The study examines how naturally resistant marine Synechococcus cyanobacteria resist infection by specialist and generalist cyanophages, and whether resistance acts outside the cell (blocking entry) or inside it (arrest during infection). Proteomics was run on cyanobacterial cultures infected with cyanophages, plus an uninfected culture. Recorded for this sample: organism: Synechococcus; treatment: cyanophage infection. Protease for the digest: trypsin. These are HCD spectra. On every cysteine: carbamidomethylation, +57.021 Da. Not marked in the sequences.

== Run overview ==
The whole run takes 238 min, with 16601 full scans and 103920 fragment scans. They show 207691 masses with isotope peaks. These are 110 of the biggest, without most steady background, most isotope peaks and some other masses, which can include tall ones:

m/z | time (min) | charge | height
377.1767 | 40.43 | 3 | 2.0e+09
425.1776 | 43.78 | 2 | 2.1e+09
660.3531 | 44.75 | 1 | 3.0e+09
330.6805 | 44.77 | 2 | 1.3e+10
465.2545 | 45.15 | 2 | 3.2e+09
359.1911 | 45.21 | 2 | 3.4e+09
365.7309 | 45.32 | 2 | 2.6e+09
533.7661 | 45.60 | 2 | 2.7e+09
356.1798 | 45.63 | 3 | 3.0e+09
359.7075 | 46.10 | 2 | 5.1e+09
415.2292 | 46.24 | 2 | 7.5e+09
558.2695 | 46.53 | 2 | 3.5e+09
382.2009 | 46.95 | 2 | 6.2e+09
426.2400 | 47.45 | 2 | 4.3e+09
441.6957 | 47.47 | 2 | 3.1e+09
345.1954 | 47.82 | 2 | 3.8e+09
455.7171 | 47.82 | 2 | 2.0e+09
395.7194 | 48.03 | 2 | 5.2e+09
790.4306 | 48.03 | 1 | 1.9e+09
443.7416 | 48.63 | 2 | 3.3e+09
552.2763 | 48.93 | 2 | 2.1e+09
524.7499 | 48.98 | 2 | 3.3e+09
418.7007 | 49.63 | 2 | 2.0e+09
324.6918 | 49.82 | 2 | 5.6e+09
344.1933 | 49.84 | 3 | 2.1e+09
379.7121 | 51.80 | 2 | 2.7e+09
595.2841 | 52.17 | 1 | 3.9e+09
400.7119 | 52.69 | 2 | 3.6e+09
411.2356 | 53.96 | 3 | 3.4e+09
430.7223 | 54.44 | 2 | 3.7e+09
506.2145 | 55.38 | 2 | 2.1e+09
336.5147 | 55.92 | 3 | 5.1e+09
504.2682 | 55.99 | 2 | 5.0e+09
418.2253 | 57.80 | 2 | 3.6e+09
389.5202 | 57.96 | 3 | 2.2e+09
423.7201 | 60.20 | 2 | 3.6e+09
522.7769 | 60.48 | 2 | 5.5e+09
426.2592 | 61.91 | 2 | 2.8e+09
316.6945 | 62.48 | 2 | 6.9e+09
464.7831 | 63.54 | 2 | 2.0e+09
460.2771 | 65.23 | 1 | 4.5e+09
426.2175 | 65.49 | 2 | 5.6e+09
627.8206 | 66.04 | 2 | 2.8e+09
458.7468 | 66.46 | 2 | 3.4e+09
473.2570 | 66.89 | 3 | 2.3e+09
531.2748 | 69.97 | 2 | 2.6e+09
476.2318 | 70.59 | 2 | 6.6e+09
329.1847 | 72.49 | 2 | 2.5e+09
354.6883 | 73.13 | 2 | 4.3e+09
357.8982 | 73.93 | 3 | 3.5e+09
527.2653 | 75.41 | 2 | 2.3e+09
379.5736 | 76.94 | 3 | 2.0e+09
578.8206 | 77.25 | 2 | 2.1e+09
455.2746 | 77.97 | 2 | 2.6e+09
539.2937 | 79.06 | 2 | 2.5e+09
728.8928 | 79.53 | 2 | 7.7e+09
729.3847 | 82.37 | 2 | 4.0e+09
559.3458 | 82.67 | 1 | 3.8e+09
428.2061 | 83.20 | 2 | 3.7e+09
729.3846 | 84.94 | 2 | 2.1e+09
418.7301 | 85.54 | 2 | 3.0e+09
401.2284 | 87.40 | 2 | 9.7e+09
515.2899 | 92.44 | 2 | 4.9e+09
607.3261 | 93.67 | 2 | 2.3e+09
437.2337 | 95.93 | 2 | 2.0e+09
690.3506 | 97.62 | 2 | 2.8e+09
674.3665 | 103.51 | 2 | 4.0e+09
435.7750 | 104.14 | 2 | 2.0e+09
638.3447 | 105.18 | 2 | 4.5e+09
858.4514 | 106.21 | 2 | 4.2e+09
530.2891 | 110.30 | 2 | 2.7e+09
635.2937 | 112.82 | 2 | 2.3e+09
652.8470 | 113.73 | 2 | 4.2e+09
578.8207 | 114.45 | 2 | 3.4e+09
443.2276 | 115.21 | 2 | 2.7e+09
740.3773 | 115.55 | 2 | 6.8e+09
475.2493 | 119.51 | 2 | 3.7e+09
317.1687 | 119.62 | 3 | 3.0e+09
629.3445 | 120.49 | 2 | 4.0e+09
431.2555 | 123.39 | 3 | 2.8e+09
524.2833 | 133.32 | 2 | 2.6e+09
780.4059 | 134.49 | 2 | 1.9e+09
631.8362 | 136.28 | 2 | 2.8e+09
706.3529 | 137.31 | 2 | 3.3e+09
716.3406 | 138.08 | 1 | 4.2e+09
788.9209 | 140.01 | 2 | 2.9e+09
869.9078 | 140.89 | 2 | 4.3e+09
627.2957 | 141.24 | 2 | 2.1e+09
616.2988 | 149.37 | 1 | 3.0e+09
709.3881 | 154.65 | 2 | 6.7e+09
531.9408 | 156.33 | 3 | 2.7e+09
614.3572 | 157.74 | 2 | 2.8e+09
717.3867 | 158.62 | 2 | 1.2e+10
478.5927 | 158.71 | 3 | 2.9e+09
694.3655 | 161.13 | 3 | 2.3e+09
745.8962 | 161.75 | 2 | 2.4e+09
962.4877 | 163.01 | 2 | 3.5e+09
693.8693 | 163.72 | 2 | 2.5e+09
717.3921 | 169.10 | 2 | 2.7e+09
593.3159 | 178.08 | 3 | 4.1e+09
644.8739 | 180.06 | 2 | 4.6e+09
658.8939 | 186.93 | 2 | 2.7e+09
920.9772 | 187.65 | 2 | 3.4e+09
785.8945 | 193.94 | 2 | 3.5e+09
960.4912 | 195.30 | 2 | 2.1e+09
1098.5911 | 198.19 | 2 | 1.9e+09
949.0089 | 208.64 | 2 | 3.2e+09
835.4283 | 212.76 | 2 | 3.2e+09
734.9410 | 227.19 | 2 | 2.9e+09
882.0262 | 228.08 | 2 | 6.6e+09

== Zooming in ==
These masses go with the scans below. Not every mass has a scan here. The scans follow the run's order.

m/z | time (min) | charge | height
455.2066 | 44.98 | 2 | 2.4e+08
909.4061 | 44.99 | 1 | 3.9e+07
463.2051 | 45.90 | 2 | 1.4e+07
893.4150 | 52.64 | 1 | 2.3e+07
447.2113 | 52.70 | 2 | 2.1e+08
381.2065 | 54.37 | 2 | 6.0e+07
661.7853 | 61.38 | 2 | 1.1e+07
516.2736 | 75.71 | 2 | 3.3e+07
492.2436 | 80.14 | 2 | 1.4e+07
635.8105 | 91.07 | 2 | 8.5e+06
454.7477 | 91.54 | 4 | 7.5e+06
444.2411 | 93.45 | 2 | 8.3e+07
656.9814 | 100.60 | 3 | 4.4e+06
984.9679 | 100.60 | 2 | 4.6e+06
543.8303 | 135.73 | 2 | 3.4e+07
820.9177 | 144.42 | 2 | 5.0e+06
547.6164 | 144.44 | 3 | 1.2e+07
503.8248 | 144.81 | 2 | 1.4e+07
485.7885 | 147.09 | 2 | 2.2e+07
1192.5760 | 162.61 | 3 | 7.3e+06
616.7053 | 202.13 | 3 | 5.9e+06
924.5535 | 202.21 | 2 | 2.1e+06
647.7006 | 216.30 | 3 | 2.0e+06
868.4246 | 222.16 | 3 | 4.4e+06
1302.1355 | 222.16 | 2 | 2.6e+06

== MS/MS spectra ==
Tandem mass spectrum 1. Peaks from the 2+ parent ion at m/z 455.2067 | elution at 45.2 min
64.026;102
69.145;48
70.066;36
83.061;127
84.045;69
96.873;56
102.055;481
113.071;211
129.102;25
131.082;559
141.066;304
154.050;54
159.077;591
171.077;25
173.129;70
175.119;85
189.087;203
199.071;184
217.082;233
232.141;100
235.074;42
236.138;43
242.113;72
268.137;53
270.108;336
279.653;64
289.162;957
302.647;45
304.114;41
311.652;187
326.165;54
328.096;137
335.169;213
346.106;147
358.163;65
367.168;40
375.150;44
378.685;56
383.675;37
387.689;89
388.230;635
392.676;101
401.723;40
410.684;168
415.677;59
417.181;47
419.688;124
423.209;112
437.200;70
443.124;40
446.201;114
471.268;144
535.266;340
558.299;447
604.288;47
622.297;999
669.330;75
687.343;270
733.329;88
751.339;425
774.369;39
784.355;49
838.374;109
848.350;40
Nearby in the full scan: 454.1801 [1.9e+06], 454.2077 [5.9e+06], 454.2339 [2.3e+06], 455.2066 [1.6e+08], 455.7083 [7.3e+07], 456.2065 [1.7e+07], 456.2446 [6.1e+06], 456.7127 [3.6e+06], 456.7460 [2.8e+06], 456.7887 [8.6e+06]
Rank 1: ASESM(ox)VGGR
Conf.: good, 90%
Alternatives: -
Assignments: immonium E-H2O at 84.045 | immonium E at 102.055 | a2 at 131.082 | b2-H2O at 141.066 | b2 at 159.077 | y1 at 175.119 | int(SE-CO) at 189.087 | int(SE-H2O) at 199.071 | int(SE) at 217.082 | y2 at 232.141 | int(SM(ox)) at 235.074 | y5-CH4SO^2+ at 236.138 | y5^2+ at 268.137 | b3-H2O at 270.108 | y6-CH4SO^2+ at 279.653 | y3 at 289.162 | y6-H2O^2+ at 302.647 | int(SES) at 304.114 | y6^2+ at 311.652 | y7-H2O^2+ at 367.168 | b4 at 375.150 | y8-CH4SO^2+ at 387.689 | y4 at 388.230 | y8-H2O^2+ at 410.684 | y8^2+ at 419.688 | precursor-CH4SO^2+ at 423.209 | precursor-H2O^2+ at 446.201 | y5-CH4SO at 471.268 | y5 at 535.266 | y6-CH4SO at 558.299 | y6-H2O at 604.288 | y6 at 622.297 | y7-CH4SO at 687.343 | y7-H2O at 733.329 | y7 at 751.339 | y8-CH4SO at 774.369 | y8 at 838.374

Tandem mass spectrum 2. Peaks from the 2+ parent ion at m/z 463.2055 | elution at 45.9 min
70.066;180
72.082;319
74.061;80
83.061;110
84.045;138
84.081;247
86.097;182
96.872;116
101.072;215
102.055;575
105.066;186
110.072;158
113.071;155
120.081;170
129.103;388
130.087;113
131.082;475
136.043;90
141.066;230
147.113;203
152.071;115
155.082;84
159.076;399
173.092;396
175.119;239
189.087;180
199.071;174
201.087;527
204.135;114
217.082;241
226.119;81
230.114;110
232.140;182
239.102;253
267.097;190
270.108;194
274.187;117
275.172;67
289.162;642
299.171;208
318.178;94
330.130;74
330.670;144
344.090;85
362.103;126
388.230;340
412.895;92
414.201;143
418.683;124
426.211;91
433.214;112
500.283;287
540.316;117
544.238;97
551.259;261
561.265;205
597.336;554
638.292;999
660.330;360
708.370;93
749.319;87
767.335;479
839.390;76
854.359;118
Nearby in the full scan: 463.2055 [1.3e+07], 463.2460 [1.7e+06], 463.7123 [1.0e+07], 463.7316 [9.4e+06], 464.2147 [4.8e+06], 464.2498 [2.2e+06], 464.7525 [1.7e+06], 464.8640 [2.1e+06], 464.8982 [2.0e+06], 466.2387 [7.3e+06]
Relative to scan 1, the neutral mass is about 16.00 Da heavier. The peaks in common include scan 1's b2, y1, y2, y3 and y4. Shifted by that mass: that scan's y5 to 551.259, y6 to 638.292, y7 to 767.335, y8 to 854.359.
Rank 1: ASESM(diox)VGGR
Conf.: good, 90%
Alternatives: -
Assignments: immonium V at 72.082 | immonium E-H2O at 84.045 | immonium E at 102.055 | a2 at 131.082 | b2-H2O at 141.066 | b2 at 159.076 | y1 at 175.119 | y2 at 232.140 | b3-H2O at 270.108 | y3 at 289.162 | y4 at 388.230 | y8-H2O^2+ at 418.683 | y5 at 551.259 | y6 at 638.292 | y7-H2O at 749.319 | y7 at 767.335 | y8 at 854.359

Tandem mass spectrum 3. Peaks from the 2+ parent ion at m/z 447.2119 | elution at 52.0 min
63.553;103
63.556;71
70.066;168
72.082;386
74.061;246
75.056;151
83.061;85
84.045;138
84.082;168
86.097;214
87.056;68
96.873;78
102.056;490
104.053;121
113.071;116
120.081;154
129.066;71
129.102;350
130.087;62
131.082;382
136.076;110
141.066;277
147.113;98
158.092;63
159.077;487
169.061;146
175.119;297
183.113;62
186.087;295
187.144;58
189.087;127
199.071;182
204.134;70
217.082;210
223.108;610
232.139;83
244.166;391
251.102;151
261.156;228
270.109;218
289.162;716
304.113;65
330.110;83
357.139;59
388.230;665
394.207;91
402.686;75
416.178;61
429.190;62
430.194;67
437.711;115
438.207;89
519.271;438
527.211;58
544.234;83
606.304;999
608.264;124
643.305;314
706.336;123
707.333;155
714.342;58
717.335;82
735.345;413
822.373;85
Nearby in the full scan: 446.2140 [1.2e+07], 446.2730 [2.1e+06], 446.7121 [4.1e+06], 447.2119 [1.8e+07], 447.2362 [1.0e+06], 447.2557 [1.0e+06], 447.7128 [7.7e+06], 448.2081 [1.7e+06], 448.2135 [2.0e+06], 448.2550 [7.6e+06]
Relative to scan 1, the neutral mass is about 15.99 Da lighter. Shared peaks include that scan's b2, y1, y2, y3 and y4. Moved by the same mass: that scan's y5 to 519.271, y6 to 606.304, y7 to 735.345, y8 to 822.373.
Rank 1: ASESMVGGR
Conf.: firm, 99%
Alternatives: -
Assignments: immonium V at 72.082 | immonium E-H2O at 84.045 | immonium E at 102.056 | immonium M at 104.053 | a2 at 131.082 | b2-H2O at 141.066 | y1-NH3 at 158.092 | b2 at 159.077 | y1 at 175.119 | int(SE-CO) at 189.087 | int(SE-H2O) at 199.071 | int(SE) at 217.082 | y2 at 232.139 | b3-H2O at 270.109 | y3 at 289.162 | int(SES) at 304.113 | b4-H2O at 357.139 | y4 at 388.230 | y8-H2O^2+ at 402.686 | precursor-H2O^2+ at 438.207 | y5 at 519.271 | y6 at 606.304 | y7-H2O at 717.335 | y7 at 735.345 | y8 at 822.373

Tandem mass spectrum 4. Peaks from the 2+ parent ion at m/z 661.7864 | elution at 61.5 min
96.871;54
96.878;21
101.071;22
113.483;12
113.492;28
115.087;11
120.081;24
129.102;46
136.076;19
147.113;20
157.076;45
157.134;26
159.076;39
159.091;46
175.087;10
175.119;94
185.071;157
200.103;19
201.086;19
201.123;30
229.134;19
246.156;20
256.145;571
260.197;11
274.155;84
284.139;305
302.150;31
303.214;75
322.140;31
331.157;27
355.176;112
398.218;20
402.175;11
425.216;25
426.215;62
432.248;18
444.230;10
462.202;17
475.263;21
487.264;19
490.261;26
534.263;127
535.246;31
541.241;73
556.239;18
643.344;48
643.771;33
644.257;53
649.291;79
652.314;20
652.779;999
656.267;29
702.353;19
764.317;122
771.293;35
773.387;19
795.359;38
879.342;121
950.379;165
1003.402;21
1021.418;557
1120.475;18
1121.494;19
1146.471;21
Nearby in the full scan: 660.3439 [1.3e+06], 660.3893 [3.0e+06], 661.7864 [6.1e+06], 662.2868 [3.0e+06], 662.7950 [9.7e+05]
Rank 1: W(ox)VAADDDSSNAR
Conf.: fair, 75%
Alternatives: -
Assignments: immonium W at 159.091 | a1 at 175.087 | y1 at 175.119 | y2 at 246.156 | a2 at 274.155 | b2-H2O at 284.139 | b2 at 302.150 | b3-H2O at 355.176 | b4-H2O at 426.215 | y5 at 534.263 | b5-H2O at 541.241 | y6 at 649.291 | precursor-H2O^2+ at 652.779 | b6-H2O at 656.267 | y7 at 764.317 | b7-H2O at 771.293 | y8 at 879.342 | y9 at 950.379 | y10-H2O at 1003.402 | y10 at 1021.418

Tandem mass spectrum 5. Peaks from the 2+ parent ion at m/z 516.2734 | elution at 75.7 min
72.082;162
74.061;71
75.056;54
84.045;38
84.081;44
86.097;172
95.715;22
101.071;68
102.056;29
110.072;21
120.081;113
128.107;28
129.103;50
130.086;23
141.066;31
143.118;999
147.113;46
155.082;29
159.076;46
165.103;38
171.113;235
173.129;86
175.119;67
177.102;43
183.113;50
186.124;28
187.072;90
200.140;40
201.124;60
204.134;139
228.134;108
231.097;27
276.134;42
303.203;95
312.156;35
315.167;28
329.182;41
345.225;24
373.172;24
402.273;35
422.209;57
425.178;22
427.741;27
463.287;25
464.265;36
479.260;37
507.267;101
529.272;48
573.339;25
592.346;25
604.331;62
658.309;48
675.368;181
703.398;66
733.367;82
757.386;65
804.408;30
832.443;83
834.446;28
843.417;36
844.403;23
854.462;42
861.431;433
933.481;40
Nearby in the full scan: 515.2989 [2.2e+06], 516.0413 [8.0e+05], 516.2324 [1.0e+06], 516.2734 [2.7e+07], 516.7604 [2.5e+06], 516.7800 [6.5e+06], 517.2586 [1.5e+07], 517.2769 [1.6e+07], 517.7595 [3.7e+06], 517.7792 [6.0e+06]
Rank 1: GIGEGTDVVGK
Conf.: firm, 99%
Alternatives: -
Assignments: immonium V at 72.082 | immonium T at 74.061 | immonium E-H2O at 84.045 | immonium K-NH3 at 84.081 | immonium L/I at 86.097 | immonium E at 102.056 | y1-H2O at 129.103 | y1-NH3 at 130.086 | int(GT-H2O) at 141.066 | a2 at 143.118 | y1 at 147.113 | int(GT) at 159.076 | b2 at 171.113 | y2-H2O at 186.124 | int(GE) at 187.072 | a3 at 200.140 | y2 at 204.134 | b3 at 228.134 | y3 at 303.203 | y7-H2O^2+ at 329.182 | int(GTDV) at 373.172 | y4 at 402.273 | precursor-H2O^2+ at 507.267 | y7 at 675.368 | y8 at 804.408 | y9-H2O at 843.417 | y9-NH3 at 844.403 | y9 at 861.431

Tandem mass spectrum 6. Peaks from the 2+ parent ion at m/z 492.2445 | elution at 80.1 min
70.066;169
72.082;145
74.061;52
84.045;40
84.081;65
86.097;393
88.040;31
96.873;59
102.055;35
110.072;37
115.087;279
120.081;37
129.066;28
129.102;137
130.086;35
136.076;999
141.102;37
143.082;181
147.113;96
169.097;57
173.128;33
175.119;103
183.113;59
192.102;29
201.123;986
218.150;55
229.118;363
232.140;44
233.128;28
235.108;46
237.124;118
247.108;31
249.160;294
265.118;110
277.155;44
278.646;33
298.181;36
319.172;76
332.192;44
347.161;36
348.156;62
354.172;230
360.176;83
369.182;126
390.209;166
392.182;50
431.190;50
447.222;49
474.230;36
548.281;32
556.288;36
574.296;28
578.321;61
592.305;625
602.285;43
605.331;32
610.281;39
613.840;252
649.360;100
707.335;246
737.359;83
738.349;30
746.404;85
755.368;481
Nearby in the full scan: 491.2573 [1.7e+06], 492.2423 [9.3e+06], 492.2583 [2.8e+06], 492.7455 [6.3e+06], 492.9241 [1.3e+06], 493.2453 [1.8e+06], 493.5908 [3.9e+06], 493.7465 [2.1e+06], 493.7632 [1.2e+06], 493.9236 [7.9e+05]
Rank 1: DLYTTASGR
Conf.: firm, 99%
Alternatives: -
Assignments: immonium T at 74.061 | immonium L/I at 86.097 | a1 at 88.040 | immonium Y at 136.076 | y1 at 175.119 | a2 at 201.123 | b2 at 229.118 | y2 at 232.140 | y5-H2O^2+ at 237.124 | int(YT-H2O) at 247.108 | int(LY-CO) at 249.160 | int(YT) at 265.118 | int(LY) at 277.155 | y3 at 319.172 | y7-H2O^2+ at 369.182 | y4 at 390.209 | b3 at 392.182 | y5-NH3 at 474.230 | y6-H2O at 574.296 | y6 at 592.305 | y7-H2O at 737.359 | y7 at 755.368

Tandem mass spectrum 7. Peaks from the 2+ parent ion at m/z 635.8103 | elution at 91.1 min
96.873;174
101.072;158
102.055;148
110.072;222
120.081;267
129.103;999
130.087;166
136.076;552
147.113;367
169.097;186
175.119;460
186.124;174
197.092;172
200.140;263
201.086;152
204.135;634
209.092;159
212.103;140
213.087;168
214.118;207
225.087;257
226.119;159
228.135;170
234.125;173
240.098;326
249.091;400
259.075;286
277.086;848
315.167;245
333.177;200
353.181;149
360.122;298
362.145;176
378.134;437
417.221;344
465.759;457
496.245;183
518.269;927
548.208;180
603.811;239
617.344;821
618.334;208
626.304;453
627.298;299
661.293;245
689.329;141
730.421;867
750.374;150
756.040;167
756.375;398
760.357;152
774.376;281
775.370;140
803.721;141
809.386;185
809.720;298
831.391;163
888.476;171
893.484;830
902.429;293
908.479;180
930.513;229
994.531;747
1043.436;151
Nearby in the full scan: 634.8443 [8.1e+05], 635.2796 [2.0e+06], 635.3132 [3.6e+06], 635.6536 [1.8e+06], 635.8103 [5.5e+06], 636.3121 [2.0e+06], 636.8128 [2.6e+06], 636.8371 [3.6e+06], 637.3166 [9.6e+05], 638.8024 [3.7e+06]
Rank 1: M(ox)ETYLVTGANR
Conf.: firm, 99%
Alternatives: -
Assignments: immonium E at 102.055 | immonium Y at 136.076 | y1 at 175.119 | b2-CH4SO at 213.087 | a2 at 249.091 | b2-H2O at 259.075 | b2 at 277.086 | b3-H2O at 360.122 | b3 at 378.134 | y4 at 417.221 | y5 at 518.269 | precursor-CH4SO^2+ at 603.811 | precursor-NH3^2+ at 627.298 | y7 at 730.421 | y8 at 893.484 | y9 at 994.531

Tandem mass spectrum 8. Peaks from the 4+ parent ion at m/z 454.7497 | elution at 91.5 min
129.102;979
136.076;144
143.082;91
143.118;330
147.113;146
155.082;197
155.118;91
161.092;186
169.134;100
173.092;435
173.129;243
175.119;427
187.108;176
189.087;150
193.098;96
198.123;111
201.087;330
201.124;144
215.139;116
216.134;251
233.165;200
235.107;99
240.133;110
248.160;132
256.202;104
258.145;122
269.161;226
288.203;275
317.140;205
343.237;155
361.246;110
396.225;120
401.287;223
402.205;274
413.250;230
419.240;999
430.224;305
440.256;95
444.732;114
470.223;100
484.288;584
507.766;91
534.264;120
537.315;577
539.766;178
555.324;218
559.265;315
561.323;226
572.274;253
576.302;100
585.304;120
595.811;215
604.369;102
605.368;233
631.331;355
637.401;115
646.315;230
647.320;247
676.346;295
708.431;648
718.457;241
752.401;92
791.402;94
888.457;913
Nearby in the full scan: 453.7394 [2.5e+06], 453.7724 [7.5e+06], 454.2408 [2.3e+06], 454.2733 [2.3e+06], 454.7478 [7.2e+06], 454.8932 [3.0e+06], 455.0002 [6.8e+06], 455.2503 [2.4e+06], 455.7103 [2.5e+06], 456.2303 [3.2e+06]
Rank 1: KVGQAAASSKPGSIDPFR
Conf.: firm, 99%
Alternatives: -
Assignments: y1 at 175.119 | b4-H2O^2+ at 198.123 | int(GSI-H2O) at 240.133 | int(GSI) at 258.145 | b6-H2O^2+ at 269.161 | b4-NH3 at 396.225 | b4 at 413.250 | y3 at 419.240 | y8^2+ at 444.732 | int(PGSID) at 470.223 | b5 at 484.288 | y4 at 534.264 | b6-H2O at 537.315 | b6 at 555.324 | y11^2+ at 595.811 | y12^2+ at 631.331 | y7 at 791.402 | y8 at 888.457

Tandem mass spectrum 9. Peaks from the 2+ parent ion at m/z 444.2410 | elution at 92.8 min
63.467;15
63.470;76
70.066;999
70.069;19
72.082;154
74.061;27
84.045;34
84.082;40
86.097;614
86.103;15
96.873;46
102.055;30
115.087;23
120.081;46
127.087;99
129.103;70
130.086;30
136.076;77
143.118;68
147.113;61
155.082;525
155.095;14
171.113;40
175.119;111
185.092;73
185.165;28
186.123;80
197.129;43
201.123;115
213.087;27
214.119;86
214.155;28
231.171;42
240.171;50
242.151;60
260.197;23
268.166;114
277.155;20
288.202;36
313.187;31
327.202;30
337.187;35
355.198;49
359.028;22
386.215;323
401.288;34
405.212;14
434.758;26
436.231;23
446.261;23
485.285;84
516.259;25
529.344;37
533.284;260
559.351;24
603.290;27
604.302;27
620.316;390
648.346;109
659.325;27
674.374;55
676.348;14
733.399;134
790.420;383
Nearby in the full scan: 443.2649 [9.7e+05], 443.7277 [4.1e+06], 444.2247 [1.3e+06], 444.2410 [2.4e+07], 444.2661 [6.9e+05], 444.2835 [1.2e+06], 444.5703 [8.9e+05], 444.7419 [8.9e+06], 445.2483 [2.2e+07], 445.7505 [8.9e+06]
Rank 1: PGISPNFR
Conf.: firm, 99%
Alternatives: -
Assignments: immonium P at 70.066 | immonium L/I at 86.097 | immonium F at 120.081 | a2 at 127.087 | int(GI-CO) at 143.118 | b2 at 155.082 | int(GI) at 171.113 | y1 at 175.119 | int(SP) at 185.092 | int(IS) at 201.123 | a3 at 240.171 | b3 at 268.166 | a4 at 327.202 | b4-H2O at 337.187 | b4 at 355.198 | y3 at 436.231 | y4-NH3 at 516.259 | y4 at 533.284 | y5-NH3 at 603.290 | y5 at 620.316 | y6 at 733.399 | y7 at 790.420

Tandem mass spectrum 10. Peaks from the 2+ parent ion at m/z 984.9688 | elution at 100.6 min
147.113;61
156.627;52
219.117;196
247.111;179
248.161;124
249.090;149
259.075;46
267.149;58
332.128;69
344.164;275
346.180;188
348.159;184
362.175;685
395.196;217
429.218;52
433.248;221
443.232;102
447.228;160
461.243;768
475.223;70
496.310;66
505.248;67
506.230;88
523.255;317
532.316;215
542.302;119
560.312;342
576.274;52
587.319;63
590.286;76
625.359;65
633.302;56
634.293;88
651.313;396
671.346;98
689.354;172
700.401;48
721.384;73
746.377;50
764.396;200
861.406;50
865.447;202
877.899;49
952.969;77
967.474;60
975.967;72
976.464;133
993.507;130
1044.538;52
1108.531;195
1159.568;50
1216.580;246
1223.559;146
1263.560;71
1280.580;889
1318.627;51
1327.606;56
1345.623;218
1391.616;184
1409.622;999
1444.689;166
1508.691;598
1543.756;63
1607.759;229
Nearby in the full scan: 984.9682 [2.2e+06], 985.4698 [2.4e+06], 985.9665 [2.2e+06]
Rank 1: LTM(ox)VVEGDDQTLQQM(ox)TK
Conf.: firm, 99%
Alternatives: -
Assignments: y1 at 147.113 | int(M(ox)V-CO) at 219.117 | int(M(ox)V) at 247.111 | y2 at 248.161 | int(TM(ox)) at 249.090 | b3-H2O at 344.164 | int(M(ox)VV) at 346.180 | int(TM(ox)V) at 348.159 | b3 at 362.175 | y3 at 395.196 | a4 at 433.248 | b4-H2O at 443.232 | int(TM(ox)VV) at 447.228 | b4 at 461.243 | int(M(ox)VVE) at 475.223 | b5-CH4SO at 496.310 | y4-H2O at 505.248 | y4-NH3 at 506.230 | y4 at 523.255 | a5 at 532.316 | b5-H2O at 542.302 | b5 at 560.312 | y5-CH4SO at 587.319 | b6-CH4SO at 625.359 | y5-H2O at 633.302 | y5-NH3 at 634.293 | y5 at 651.313 | b6-H2O at 671.346 | b6 at 689.354 | y6-CH4SO at 700.401 | b7 at 746.377 | y6 at 764.396 | b8 at 861.406 | y7 at 865.447 | y15^2+ at 877.899 | precursor-CH4SO^2+ at 952.969 | precursor-H2O^2+ at 975.967 | precursor-H2O^2+ isotope at 976.464 | y8 at 993.507 | y9-CH4SO at 1044.538 | y9 at 1108.531 | y10-CH4SO at 1159.568 | y11-CH4SO at 1216.580 | y10 at 1223.559 | y11-NH3 at 1263.560 | y11 at 1280.580 | b12 at 1318.627 | y12-CH4SO at 1345.623 | y12-H2O at 1391.616 | y12 at 1409.622 | y13-CH4SO at 1444.689 | y13 at 1508.691 | y14-CH4SO at 1543.756 | y14 at 1607.759

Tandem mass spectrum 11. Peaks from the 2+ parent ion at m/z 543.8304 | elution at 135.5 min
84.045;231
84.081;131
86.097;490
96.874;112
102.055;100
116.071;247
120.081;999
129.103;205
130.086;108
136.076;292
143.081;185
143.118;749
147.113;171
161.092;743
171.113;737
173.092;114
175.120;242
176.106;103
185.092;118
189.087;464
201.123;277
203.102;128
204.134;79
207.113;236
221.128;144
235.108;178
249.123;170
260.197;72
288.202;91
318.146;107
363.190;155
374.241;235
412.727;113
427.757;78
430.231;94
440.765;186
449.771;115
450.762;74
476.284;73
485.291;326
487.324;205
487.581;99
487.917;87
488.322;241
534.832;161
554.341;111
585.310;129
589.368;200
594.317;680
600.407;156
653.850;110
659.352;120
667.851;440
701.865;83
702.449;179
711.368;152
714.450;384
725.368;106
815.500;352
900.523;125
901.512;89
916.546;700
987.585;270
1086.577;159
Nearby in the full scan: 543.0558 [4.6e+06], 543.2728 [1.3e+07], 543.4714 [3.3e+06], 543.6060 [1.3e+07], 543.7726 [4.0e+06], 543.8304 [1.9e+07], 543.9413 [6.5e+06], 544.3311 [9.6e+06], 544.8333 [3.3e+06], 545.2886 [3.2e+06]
Rank 1: VATTNLLNLK
Conf.: firm, 99%
Alternatives: -
Assignments: immonium K-NH3 at 84.081 | immonium L/I at 86.097 | y1-H2O at 129.103 | y1-NH3 at 130.086 | a2 at 143.118 | y1 at 147.113 | b2 at 171.113 | y2 at 260.197 | y3 at 374.241 | int(TTNL) at 430.231 | y8-H2O^2+ at 449.771 | y9-H2O^2+ at 485.291 | y4 at 487.324 | y5 at 600.407 | y6 at 714.450 | y7 at 815.500 | y8 at 916.546 | y9 at 987.585

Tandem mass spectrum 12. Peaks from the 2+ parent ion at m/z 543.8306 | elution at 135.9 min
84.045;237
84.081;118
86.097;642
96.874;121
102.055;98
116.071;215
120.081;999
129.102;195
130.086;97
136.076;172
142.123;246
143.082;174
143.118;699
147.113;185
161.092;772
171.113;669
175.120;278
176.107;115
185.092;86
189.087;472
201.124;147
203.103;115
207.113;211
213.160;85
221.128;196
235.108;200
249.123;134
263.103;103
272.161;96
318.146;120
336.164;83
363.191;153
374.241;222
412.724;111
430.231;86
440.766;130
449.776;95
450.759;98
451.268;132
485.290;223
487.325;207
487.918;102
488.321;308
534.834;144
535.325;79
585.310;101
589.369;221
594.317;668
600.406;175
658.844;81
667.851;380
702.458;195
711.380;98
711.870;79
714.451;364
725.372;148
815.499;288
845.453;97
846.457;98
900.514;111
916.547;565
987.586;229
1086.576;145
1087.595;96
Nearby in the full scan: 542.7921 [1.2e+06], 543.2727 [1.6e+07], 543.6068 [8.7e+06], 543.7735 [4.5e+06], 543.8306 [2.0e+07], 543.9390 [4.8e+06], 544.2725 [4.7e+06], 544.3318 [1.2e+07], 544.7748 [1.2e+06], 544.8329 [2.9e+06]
The same precursor as scan 11 and at about the same time. The peaks in common include scan 11's y1, y3, y4, y5, y6, y7, y8 and y9.
Rank 1: VATTNLLNLK
Conf.: firm, 99%
Alternatives: -
Assignments: immonium K-NH3 at 84.081 | immonium L/I at 86.097 | y1-H2O at 129.102 | y1-NH3 at 130.086 | a2 at 143.118 | y1 at 147.113 | b2 at 171.113 | b3 at 272.161 | y3 at 374.241 | int(TTNL) at 430.231 | y8-H2O^2+ at 449.776 | y9-H2O^2+ at 485.290 | y4 at 487.325 | y5 at 600.406 | y6 at 714.451 | y7 at 815.499 | y8 at 916.547 | y9 at 987.586

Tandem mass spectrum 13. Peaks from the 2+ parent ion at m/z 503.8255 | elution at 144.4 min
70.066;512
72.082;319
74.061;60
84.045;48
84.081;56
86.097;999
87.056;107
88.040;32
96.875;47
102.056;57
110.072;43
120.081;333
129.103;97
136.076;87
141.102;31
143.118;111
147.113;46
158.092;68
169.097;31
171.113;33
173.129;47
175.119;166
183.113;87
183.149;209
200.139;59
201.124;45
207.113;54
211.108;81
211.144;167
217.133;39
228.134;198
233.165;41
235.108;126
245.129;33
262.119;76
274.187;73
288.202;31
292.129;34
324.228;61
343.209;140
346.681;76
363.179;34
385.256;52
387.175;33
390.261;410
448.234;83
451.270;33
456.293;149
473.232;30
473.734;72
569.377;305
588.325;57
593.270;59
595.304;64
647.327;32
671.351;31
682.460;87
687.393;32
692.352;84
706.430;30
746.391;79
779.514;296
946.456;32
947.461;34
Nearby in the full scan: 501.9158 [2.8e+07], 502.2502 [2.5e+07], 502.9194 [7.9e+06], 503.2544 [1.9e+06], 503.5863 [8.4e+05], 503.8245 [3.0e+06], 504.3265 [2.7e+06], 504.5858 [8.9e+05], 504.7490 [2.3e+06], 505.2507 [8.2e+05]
Rank 1: LNPLLLPAR
Conf.: firm, 99%
Alternatives: -
Assignments: immonium P at 70.066 | immonium L/I at 86.097 | immonium N at 87.056 | int(PA-CO) at 141.102 | y1-NH3 at 158.092 | int(PA) at 169.097 | y1 at 175.119 | int(PL-CO) at 183.149 | a2 at 200.139 | b2-NH3 at 211.108 | int(PL) at 211.144 | b2 at 228.134 | int(PLL) at 324.228 | y3 at 343.209 | y7^2+ at 390.261 | y4 at 456.293 | y5 at 569.377 | y6 at 682.460 | y7 at 779.514

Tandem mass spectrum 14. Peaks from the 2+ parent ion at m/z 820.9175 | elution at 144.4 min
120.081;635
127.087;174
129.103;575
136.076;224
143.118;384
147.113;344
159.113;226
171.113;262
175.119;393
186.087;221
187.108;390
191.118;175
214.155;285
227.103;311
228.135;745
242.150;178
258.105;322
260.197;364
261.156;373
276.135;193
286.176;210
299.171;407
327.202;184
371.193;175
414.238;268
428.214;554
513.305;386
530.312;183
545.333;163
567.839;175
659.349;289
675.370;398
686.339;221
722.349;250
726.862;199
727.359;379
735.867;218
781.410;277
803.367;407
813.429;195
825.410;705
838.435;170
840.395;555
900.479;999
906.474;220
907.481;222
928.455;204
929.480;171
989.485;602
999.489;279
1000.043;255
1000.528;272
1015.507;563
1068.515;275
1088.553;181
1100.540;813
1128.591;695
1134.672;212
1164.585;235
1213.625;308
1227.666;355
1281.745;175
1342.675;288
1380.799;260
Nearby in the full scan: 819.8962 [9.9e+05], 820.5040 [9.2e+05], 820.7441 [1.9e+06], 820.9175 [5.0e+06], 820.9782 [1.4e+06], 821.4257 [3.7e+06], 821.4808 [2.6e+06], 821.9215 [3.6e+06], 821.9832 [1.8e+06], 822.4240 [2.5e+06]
Rank 1: AVQEITADMHGLDLK
Conf.: firm, 99%
Alternatives: -
Assignments: y1-H2O at 129.103 | a2 at 143.118 | y1 at 147.113 | b2 at 171.113 | y2 at 260.197 | b3 at 299.171 | int(QEI) at 371.193 | b4 at 428.214 | y5 at 545.333 | y13-H2O^2+ at 726.862 | y13-NH3^2+ at 727.359 | y13^2+ at 735.867 | y7 at 813.429 | y8 at 928.455 | y9 at 999.489 | y10 at 1100.540 | y11 at 1213.625 | y12 at 1342.675
Apparently also in the isolation window: SVVQVLDPDQTQALK (2+, m/z 820.95): b2 at 187.108 | b3 at 286.176 | b4 at 414.238 | b5 at 513.305 | y8 at 900.479 | y9 at 1015.507 | y10 at 1128.591 | y11 at 1227.666

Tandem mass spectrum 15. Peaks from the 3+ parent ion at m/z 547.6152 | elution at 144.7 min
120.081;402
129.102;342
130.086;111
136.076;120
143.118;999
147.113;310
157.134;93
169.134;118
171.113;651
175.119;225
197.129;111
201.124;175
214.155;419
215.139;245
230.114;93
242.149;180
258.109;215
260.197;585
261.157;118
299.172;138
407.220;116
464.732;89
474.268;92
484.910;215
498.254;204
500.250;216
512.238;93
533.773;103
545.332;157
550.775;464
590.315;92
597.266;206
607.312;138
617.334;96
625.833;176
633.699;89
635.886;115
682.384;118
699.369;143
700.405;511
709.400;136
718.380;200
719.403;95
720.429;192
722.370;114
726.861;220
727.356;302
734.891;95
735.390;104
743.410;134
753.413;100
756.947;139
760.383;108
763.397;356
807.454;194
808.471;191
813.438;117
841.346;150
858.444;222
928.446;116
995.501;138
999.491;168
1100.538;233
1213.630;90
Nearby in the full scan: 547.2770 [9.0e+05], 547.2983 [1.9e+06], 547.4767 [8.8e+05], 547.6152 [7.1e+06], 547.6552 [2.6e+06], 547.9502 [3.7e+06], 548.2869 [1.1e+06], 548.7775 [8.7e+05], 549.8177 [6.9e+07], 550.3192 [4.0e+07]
Same neutral mass as scan 14, at another charge and at about the same time. The peaks in common include that scan's y1, y2, y5, y7, y8, y9, y10 and y11.
Rank 1: AVQEITADMHGLDLK
Conf.: firm, 99%
Alternatives: -
Assignments: y1-H2O at 129.102 | y1-NH3 at 130.086 | a2 at 143.118 | y1 at 147.113 | b2 at 171.113 | int(IT-H2O) at 197.129 | int(IT) at 215.139 | int(QE-CO) at 230.114 | int(QE) at 258.109 | y2 at 260.197 | b3 at 299.172 | y7^2+ at 407.220 | y8^2+ at 464.732 | y9^2+ at 500.250 | y5 at 545.332 | y10^2+ at 550.775 | y11^2+ at 607.312 | y6 at 682.384 | y13-H2O^2+ at 726.861 | y13-NH3^2+ at 727.356 | y7 at 813.438 | y8 at 928.446 | y9 at 999.491 | y10 at 1100.538 | y11 at 1213.630

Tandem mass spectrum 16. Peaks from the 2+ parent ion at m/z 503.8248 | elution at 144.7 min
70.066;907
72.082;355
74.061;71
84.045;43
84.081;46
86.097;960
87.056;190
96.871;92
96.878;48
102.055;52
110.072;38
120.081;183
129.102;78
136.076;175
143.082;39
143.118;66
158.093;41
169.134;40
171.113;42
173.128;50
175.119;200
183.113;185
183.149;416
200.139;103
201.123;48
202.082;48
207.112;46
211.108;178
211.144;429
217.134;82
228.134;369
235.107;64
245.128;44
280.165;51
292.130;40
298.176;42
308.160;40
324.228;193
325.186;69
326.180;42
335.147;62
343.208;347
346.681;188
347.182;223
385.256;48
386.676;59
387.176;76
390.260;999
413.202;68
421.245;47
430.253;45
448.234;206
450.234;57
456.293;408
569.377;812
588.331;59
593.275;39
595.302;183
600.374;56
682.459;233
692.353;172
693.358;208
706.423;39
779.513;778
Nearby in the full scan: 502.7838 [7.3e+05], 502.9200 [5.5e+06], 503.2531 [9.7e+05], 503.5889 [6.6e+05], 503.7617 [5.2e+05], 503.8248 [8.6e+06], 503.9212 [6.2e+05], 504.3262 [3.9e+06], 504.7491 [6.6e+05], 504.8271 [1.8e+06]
The same precursor as scan 13 and at about the same time. Recurring here: scan 13's b2, y1, y3, y4, y5, y6, y7 and y7^2+.
Rank 1: LNPLLLPAR
Conf.: firm, 99%
Alternatives: -
Assignments: immonium P at 70.066 | immonium L/I at 86.097 | immonium N at 87.056 | y1-NH3 at 158.093 | y1 at 175.119 | int(PL-CO) at 183.149 | a2 at 200.139 | b2-NH3 at 211.108 | int(PL) at 211.144 | b2 at 228.134 | b3-NH3 at 308.160 | int(PLL) at 324.228 | b3 at 325.186 | y3-NH3 at 326.180 | y3 at 343.208 | y7^2+ at 390.260 | b4-NH3 at 421.245 | y4 at 456.293 | y5 at 569.377 | y6 at 682.459 | y7 at 779.513
Apparently also in the isolation window: VPTVDTSNPFICR (3+, m/z 502.59): b3 at 298.176 | y2 at 335.147 | y3 at 448.234 | y4 at 595.302 | y5 at 692.353

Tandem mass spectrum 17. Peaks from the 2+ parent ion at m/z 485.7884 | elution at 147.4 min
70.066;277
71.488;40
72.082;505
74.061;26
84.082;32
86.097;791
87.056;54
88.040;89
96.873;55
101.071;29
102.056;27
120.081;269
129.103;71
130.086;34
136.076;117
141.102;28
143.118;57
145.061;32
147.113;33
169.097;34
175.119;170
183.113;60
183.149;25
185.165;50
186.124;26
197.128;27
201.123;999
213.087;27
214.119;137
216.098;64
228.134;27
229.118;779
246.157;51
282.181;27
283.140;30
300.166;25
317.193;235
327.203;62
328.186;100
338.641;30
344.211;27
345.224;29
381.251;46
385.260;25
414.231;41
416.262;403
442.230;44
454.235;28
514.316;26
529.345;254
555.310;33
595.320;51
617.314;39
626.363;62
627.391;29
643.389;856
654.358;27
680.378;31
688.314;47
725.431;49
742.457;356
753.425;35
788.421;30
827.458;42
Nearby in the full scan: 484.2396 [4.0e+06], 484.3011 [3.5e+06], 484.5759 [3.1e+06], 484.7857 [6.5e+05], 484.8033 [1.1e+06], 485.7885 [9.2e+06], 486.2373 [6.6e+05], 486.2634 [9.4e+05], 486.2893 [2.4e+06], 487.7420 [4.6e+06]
Rank 1: DLVNLVAAR
Conf.: firm, 99%
Alternatives: -
Assignments: immonium V at 72.082 | immonium L/I at 86.097 | immonium N at 87.056 | a1 at 88.040 | y1 at 175.119 | int(VN-CO) at 186.124 | a2 at 201.123 | int(VN) at 214.119 | int(NL) at 228.134 | b2 at 229.118 | y2 at 246.157 | y3-NH3 at 300.166 | y3 at 317.193 | int(LVN) at 327.203 | b3 at 328.186 | y4 at 416.262 | b4 at 442.230 | y5 at 529.345 | b5 at 555.310 | y6-NH3 at 626.363 | y6 at 643.389 | y7 at 742.457

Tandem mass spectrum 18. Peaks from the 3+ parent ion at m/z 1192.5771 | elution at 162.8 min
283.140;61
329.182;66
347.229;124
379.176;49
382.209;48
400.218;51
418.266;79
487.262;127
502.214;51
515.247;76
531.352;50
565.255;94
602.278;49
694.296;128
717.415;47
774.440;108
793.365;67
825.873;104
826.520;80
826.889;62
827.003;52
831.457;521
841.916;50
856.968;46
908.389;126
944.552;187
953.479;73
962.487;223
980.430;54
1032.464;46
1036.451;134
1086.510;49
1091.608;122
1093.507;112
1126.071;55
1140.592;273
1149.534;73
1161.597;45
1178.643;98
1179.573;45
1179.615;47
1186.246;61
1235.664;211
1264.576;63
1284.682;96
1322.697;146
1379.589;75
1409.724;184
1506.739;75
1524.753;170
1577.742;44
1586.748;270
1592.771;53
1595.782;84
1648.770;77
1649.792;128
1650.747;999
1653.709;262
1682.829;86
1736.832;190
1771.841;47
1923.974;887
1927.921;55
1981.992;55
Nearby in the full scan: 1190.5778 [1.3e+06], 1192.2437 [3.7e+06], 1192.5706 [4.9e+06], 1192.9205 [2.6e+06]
Rank 1: QVTAFN(deam)QGKDPVKADLPDGATQLFAGCAADPQSR picked at isotope +1
Conf.: speculative, 35%
Alternatives: QVTAFNQGKDPVKADLPDGATQ(deam)LFAGCAADPQSR picked at isotope +1 (speculative, 10%); QVTAFNQ(deam)GKDPVKADLPDGATQLFAGCAADPQSR picked at isotope +1 (speculative, 10%); QVTAFNQGKDPVKADLPDGATQLFAGCAADPQSR picked at isotope +2 (speculative, 5%)
Assignments for the leading candidate: b3 at 329.182 | b4-H2O at 382.209 | b4 at 400.218 | y4 at 487.262 | y5 at 602.278 | y10 at 1032.464 | precursor-H2O^3+ at 1186.246 | y15 at 1592.771 | b32-NH3^2+ at 1648.770 | y16 at 1649.792

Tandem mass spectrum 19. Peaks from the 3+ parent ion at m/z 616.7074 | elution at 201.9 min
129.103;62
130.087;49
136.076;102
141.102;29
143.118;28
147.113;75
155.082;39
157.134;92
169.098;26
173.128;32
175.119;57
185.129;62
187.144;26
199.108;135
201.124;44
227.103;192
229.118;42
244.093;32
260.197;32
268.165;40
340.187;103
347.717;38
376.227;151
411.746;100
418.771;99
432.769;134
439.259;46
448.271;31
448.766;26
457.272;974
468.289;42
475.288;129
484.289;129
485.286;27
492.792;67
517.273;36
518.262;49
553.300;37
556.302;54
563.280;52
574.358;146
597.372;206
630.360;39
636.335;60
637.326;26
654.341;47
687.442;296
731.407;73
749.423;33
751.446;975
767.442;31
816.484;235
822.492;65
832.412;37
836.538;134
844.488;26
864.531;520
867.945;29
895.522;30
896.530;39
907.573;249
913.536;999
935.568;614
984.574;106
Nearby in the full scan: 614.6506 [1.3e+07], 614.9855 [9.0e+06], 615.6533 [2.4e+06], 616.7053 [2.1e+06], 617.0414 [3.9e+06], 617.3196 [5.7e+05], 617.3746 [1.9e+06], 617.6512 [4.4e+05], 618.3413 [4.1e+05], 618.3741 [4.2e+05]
Rank 1: LRVDLPGLAPELVNTLK
Conf.: firm, 99%
Alternatives: -
Assignments: y1-H2O at 129.103 | y1-NH3 at 130.087 | int(AP-CO) at 141.102 | y1 at 147.113 | int(PG) at 155.082 | int(LA-CO) at 157.134 | int(AP) at 169.098 | int(LA) at 185.129 | int(PE-CO) at 199.108 | int(DL-CO) at 201.124 | int(PE) at 227.103 | int(DL) at 229.118 | y2 at 260.197 | int(LPG) at 268.165 | int(PEL) at 340.187 | b6^2+ at 347.717 | b7^2+ at 376.227 | b8^2+ at 432.769 | int(PELV) at 439.259 | y8-H2O^2+ at 448.271 | y8^2+ at 457.272 | b9^2+ at 468.289 | y4 at 475.288 | b4 at 484.289 | y9^2+ at 492.792 | int(PELVN) at 553.300 | y5 at 574.358 | b5 at 597.372 | y6 at 687.442 | b7 at 751.446 | y7 at 816.484 | a8 at 836.538 | b8 at 864.531 | y8-H2O at 895.522 | a9 at 907.573 | y8 at 913.536 | b9 at 935.568 | y9 at 984.574

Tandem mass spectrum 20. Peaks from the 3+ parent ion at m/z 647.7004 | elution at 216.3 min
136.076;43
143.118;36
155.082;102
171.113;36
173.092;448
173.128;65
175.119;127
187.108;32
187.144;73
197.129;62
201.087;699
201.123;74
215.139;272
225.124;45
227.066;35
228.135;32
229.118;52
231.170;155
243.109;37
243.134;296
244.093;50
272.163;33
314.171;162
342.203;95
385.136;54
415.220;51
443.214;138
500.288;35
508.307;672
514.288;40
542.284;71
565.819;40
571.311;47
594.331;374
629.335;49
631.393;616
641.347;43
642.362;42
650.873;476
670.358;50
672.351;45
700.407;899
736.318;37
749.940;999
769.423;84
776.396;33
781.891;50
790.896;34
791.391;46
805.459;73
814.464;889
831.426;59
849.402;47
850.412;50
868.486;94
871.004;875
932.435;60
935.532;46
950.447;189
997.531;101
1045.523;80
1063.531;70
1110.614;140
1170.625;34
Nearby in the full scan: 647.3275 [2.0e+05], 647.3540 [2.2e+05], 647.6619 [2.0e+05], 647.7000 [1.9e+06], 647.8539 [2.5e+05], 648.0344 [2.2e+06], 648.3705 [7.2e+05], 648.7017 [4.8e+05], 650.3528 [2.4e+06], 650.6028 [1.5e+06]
Rank 1: AELEVVLGDIRDPLFVR
Conf.: firm, 99%
Alternatives: -
Assignments: int(LG-CO) at 143.118 | int(LG) at 171.113 | a2 at 173.092 | y1 at 175.119 | b2 at 201.087 | int(EV-CO) at 201.123 | int(EL-CO) at 215.139 | int(EL-H2O) at 225.124 | int(EV) at 229.118 | int(EL) at 243.134 | b3 at 314.171 | int(LEV) at 342.203 | a4 at 415.220 | b4 at 443.214 | y8^2+ at 508.307 | a5 at 514.288 | b5 at 542.284 | y9^2+ at 565.819 | y10^2+ at 594.331 | y5 at 631.393 | b6 at 641.347 | y11-NH3^2+ at 642.362 | y11^2+ at 650.873 | y12^2+ at 700.407 | y13^2+ at 749.940 | y14-H2O^2+ at 805.459 | y14^2+ at 814.464 | y15^2+ at 871.004 | y16^2+ at 935.532 | y10-NH3 at 1170.625

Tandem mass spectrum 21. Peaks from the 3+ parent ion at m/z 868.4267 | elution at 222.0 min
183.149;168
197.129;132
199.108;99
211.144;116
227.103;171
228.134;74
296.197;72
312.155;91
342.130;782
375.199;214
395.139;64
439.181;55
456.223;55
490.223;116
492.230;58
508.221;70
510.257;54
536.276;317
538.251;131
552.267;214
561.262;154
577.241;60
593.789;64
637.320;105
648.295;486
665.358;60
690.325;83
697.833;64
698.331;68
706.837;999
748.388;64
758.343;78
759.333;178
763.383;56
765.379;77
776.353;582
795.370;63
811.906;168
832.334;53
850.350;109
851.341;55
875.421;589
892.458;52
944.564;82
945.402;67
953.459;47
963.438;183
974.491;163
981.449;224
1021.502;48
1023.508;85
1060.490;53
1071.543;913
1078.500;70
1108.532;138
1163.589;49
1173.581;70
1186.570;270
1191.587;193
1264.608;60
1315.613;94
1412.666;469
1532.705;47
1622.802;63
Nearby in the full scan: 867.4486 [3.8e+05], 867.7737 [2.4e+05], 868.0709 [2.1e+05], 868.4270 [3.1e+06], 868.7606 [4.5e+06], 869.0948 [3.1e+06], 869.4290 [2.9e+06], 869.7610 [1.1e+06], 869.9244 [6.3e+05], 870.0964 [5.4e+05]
Rank 1: WSSICSFLPLPEDPVVQSADAER
Conf.: good, 90%
Alternatives: -
Assignments: int(LP-CO) at 183.149 | int(PV) at 197.129 | int(PE-CO) at 199.108 | int(LP) at 211.144 | int(PE) at 227.103 | int(VQ) at 228.134 | int(PVV) at 296.197 | int(DPV) at 312.155 | int(PED) at 342.130 | y3 at 375.199 | int(CSF) at 395.139 | int(PEDP) at 439.181 | b4-H2O at 456.223 | y4 at 490.223 | int(ICSF) at 508.221 | y10^2+ at 536.276 | int(PEDPV) at 538.251 | int(PLPED) at 552.267 | y5 at 561.262 | y11^2+ at 593.789 | int(PEDPVV) at 637.320 | y6 at 648.295 | y13-H2O^2+ at 697.833 | y13-H2O^2+ isotope at 698.331 | y13^2+ at 706.837 | y7-H2O at 758.343 | y7-NH3 at 759.333 | y14^2+ at 763.383 | y7 at 776.353 | y15^2+ at 811.906 | b7-H2O at 850.350 | y8 at 875.421 | a8 at 953.459 | b8-H2O at 963.438 | y9 at 974.491 | b8 at 981.449 | b9-H2O at 1060.490 | y10 at 1071.543 | b9 at 1078.500 | a10 at 1163.589 | b10-H2O at 1173.581 | y11 at 1186.570 | b10 at 1191.587 | y12 at 1315.613 | y13 at 1412.666 | b13 at 1532.705 | y15 at 1622.802

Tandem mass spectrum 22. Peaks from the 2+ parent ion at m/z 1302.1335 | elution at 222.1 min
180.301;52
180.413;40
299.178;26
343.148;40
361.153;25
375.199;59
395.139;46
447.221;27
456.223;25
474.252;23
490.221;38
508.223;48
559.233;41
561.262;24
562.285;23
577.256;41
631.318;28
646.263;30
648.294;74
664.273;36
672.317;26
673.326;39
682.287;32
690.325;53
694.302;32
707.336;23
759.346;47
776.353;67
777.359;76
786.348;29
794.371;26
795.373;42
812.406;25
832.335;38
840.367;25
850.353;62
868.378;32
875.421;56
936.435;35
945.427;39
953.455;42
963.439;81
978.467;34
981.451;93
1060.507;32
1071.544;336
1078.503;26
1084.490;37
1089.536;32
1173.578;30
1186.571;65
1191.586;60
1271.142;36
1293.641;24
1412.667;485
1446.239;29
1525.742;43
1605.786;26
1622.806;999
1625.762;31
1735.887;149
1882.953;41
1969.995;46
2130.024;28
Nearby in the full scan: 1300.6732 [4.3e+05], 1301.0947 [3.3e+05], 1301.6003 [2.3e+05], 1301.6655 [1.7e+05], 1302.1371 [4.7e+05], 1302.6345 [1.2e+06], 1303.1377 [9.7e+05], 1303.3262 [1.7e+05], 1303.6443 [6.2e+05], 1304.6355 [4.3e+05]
Same neutral mass as scan 21, at another charge and at about the same time. The peaks in common include scan 21's y5, y6, y7, y8, y10, y11, y13 and y15.
Rank 1: WSSICSFLPLPEDPVVQSADAER
Conf.: firm, 99%
Alternatives: -
Assignments: b3 at 361.153 | y3 at 375.199 | int(CSF) at 395.139 | b4-H2O at 456.223 | y4 at 490.221 | int(ICSF) at 508.223 | y5 at 561.262 | y6 at 648.294 | y7 at 776.353 | b7-H2O at 850.353 | y8 at 875.421 | a8 at 953.455 | b8-H2O at 963.439 | b8 at 981.451 | y10 at 1071.544 | b9 at 1078.503 | b10-H2O at 1173.578 | y11 at 1186.571 | b10 at 1191.586 | y13 at 1412.667 | y14 at 1525.742 | y15-NH3 at 1605.786 | y15 at 1622.806 | y16 at 1735.887 | y17 at 1882.953 | y18 at 1969.995 | y19 at 2130.024

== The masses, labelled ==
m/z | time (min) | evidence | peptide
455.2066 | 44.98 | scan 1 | ASESM(ox)VGGR
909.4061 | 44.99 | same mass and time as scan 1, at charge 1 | ASESM(ox)VGGR
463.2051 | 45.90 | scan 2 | ASESM(diox)VGGR
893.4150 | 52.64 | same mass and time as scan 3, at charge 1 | ASESMVGGR
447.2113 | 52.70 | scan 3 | ASESMVGGR
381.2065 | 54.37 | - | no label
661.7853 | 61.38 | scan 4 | W(ox)VAADDDSSNAR (uncertain)
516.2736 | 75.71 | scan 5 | GIGEGTDVVGK
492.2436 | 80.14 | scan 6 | DLYTTASGR
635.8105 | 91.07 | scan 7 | M(ox)ETYLVTGANR
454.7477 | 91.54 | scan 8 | KVGQAAASSKPGSIDPFR
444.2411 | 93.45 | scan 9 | PGISPNFR
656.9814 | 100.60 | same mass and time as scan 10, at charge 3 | LTM(ox)VVEGDDQTLQQM(ox)TK
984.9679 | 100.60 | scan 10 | LTM(ox)VVEGDDQTLQQM(ox)TK
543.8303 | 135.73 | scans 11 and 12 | VATTNLLNLK
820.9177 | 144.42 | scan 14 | AVQEITADMHGLDLK
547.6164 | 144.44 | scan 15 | AVQEITADMHGLDLK
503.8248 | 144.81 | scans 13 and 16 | LNPLLLPAR
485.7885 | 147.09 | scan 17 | DLVNLVAAR
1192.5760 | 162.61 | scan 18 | QVTAFN(deam)QGKDPVKADLPDGATQLFAGCAADPQSR picked at isotope +1 (only a guess)
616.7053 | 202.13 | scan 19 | LRVDLPGLAPELVNTLK
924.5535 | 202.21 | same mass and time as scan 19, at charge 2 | LRVDLPGLAPELVNTLK
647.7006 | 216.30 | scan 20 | AELEVVLGDIRDPLFVR
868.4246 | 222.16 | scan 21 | WSSICSFLPLPEDPVVQSADAER
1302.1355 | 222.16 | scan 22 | WSSICSFLPLPEDPVVQSADAER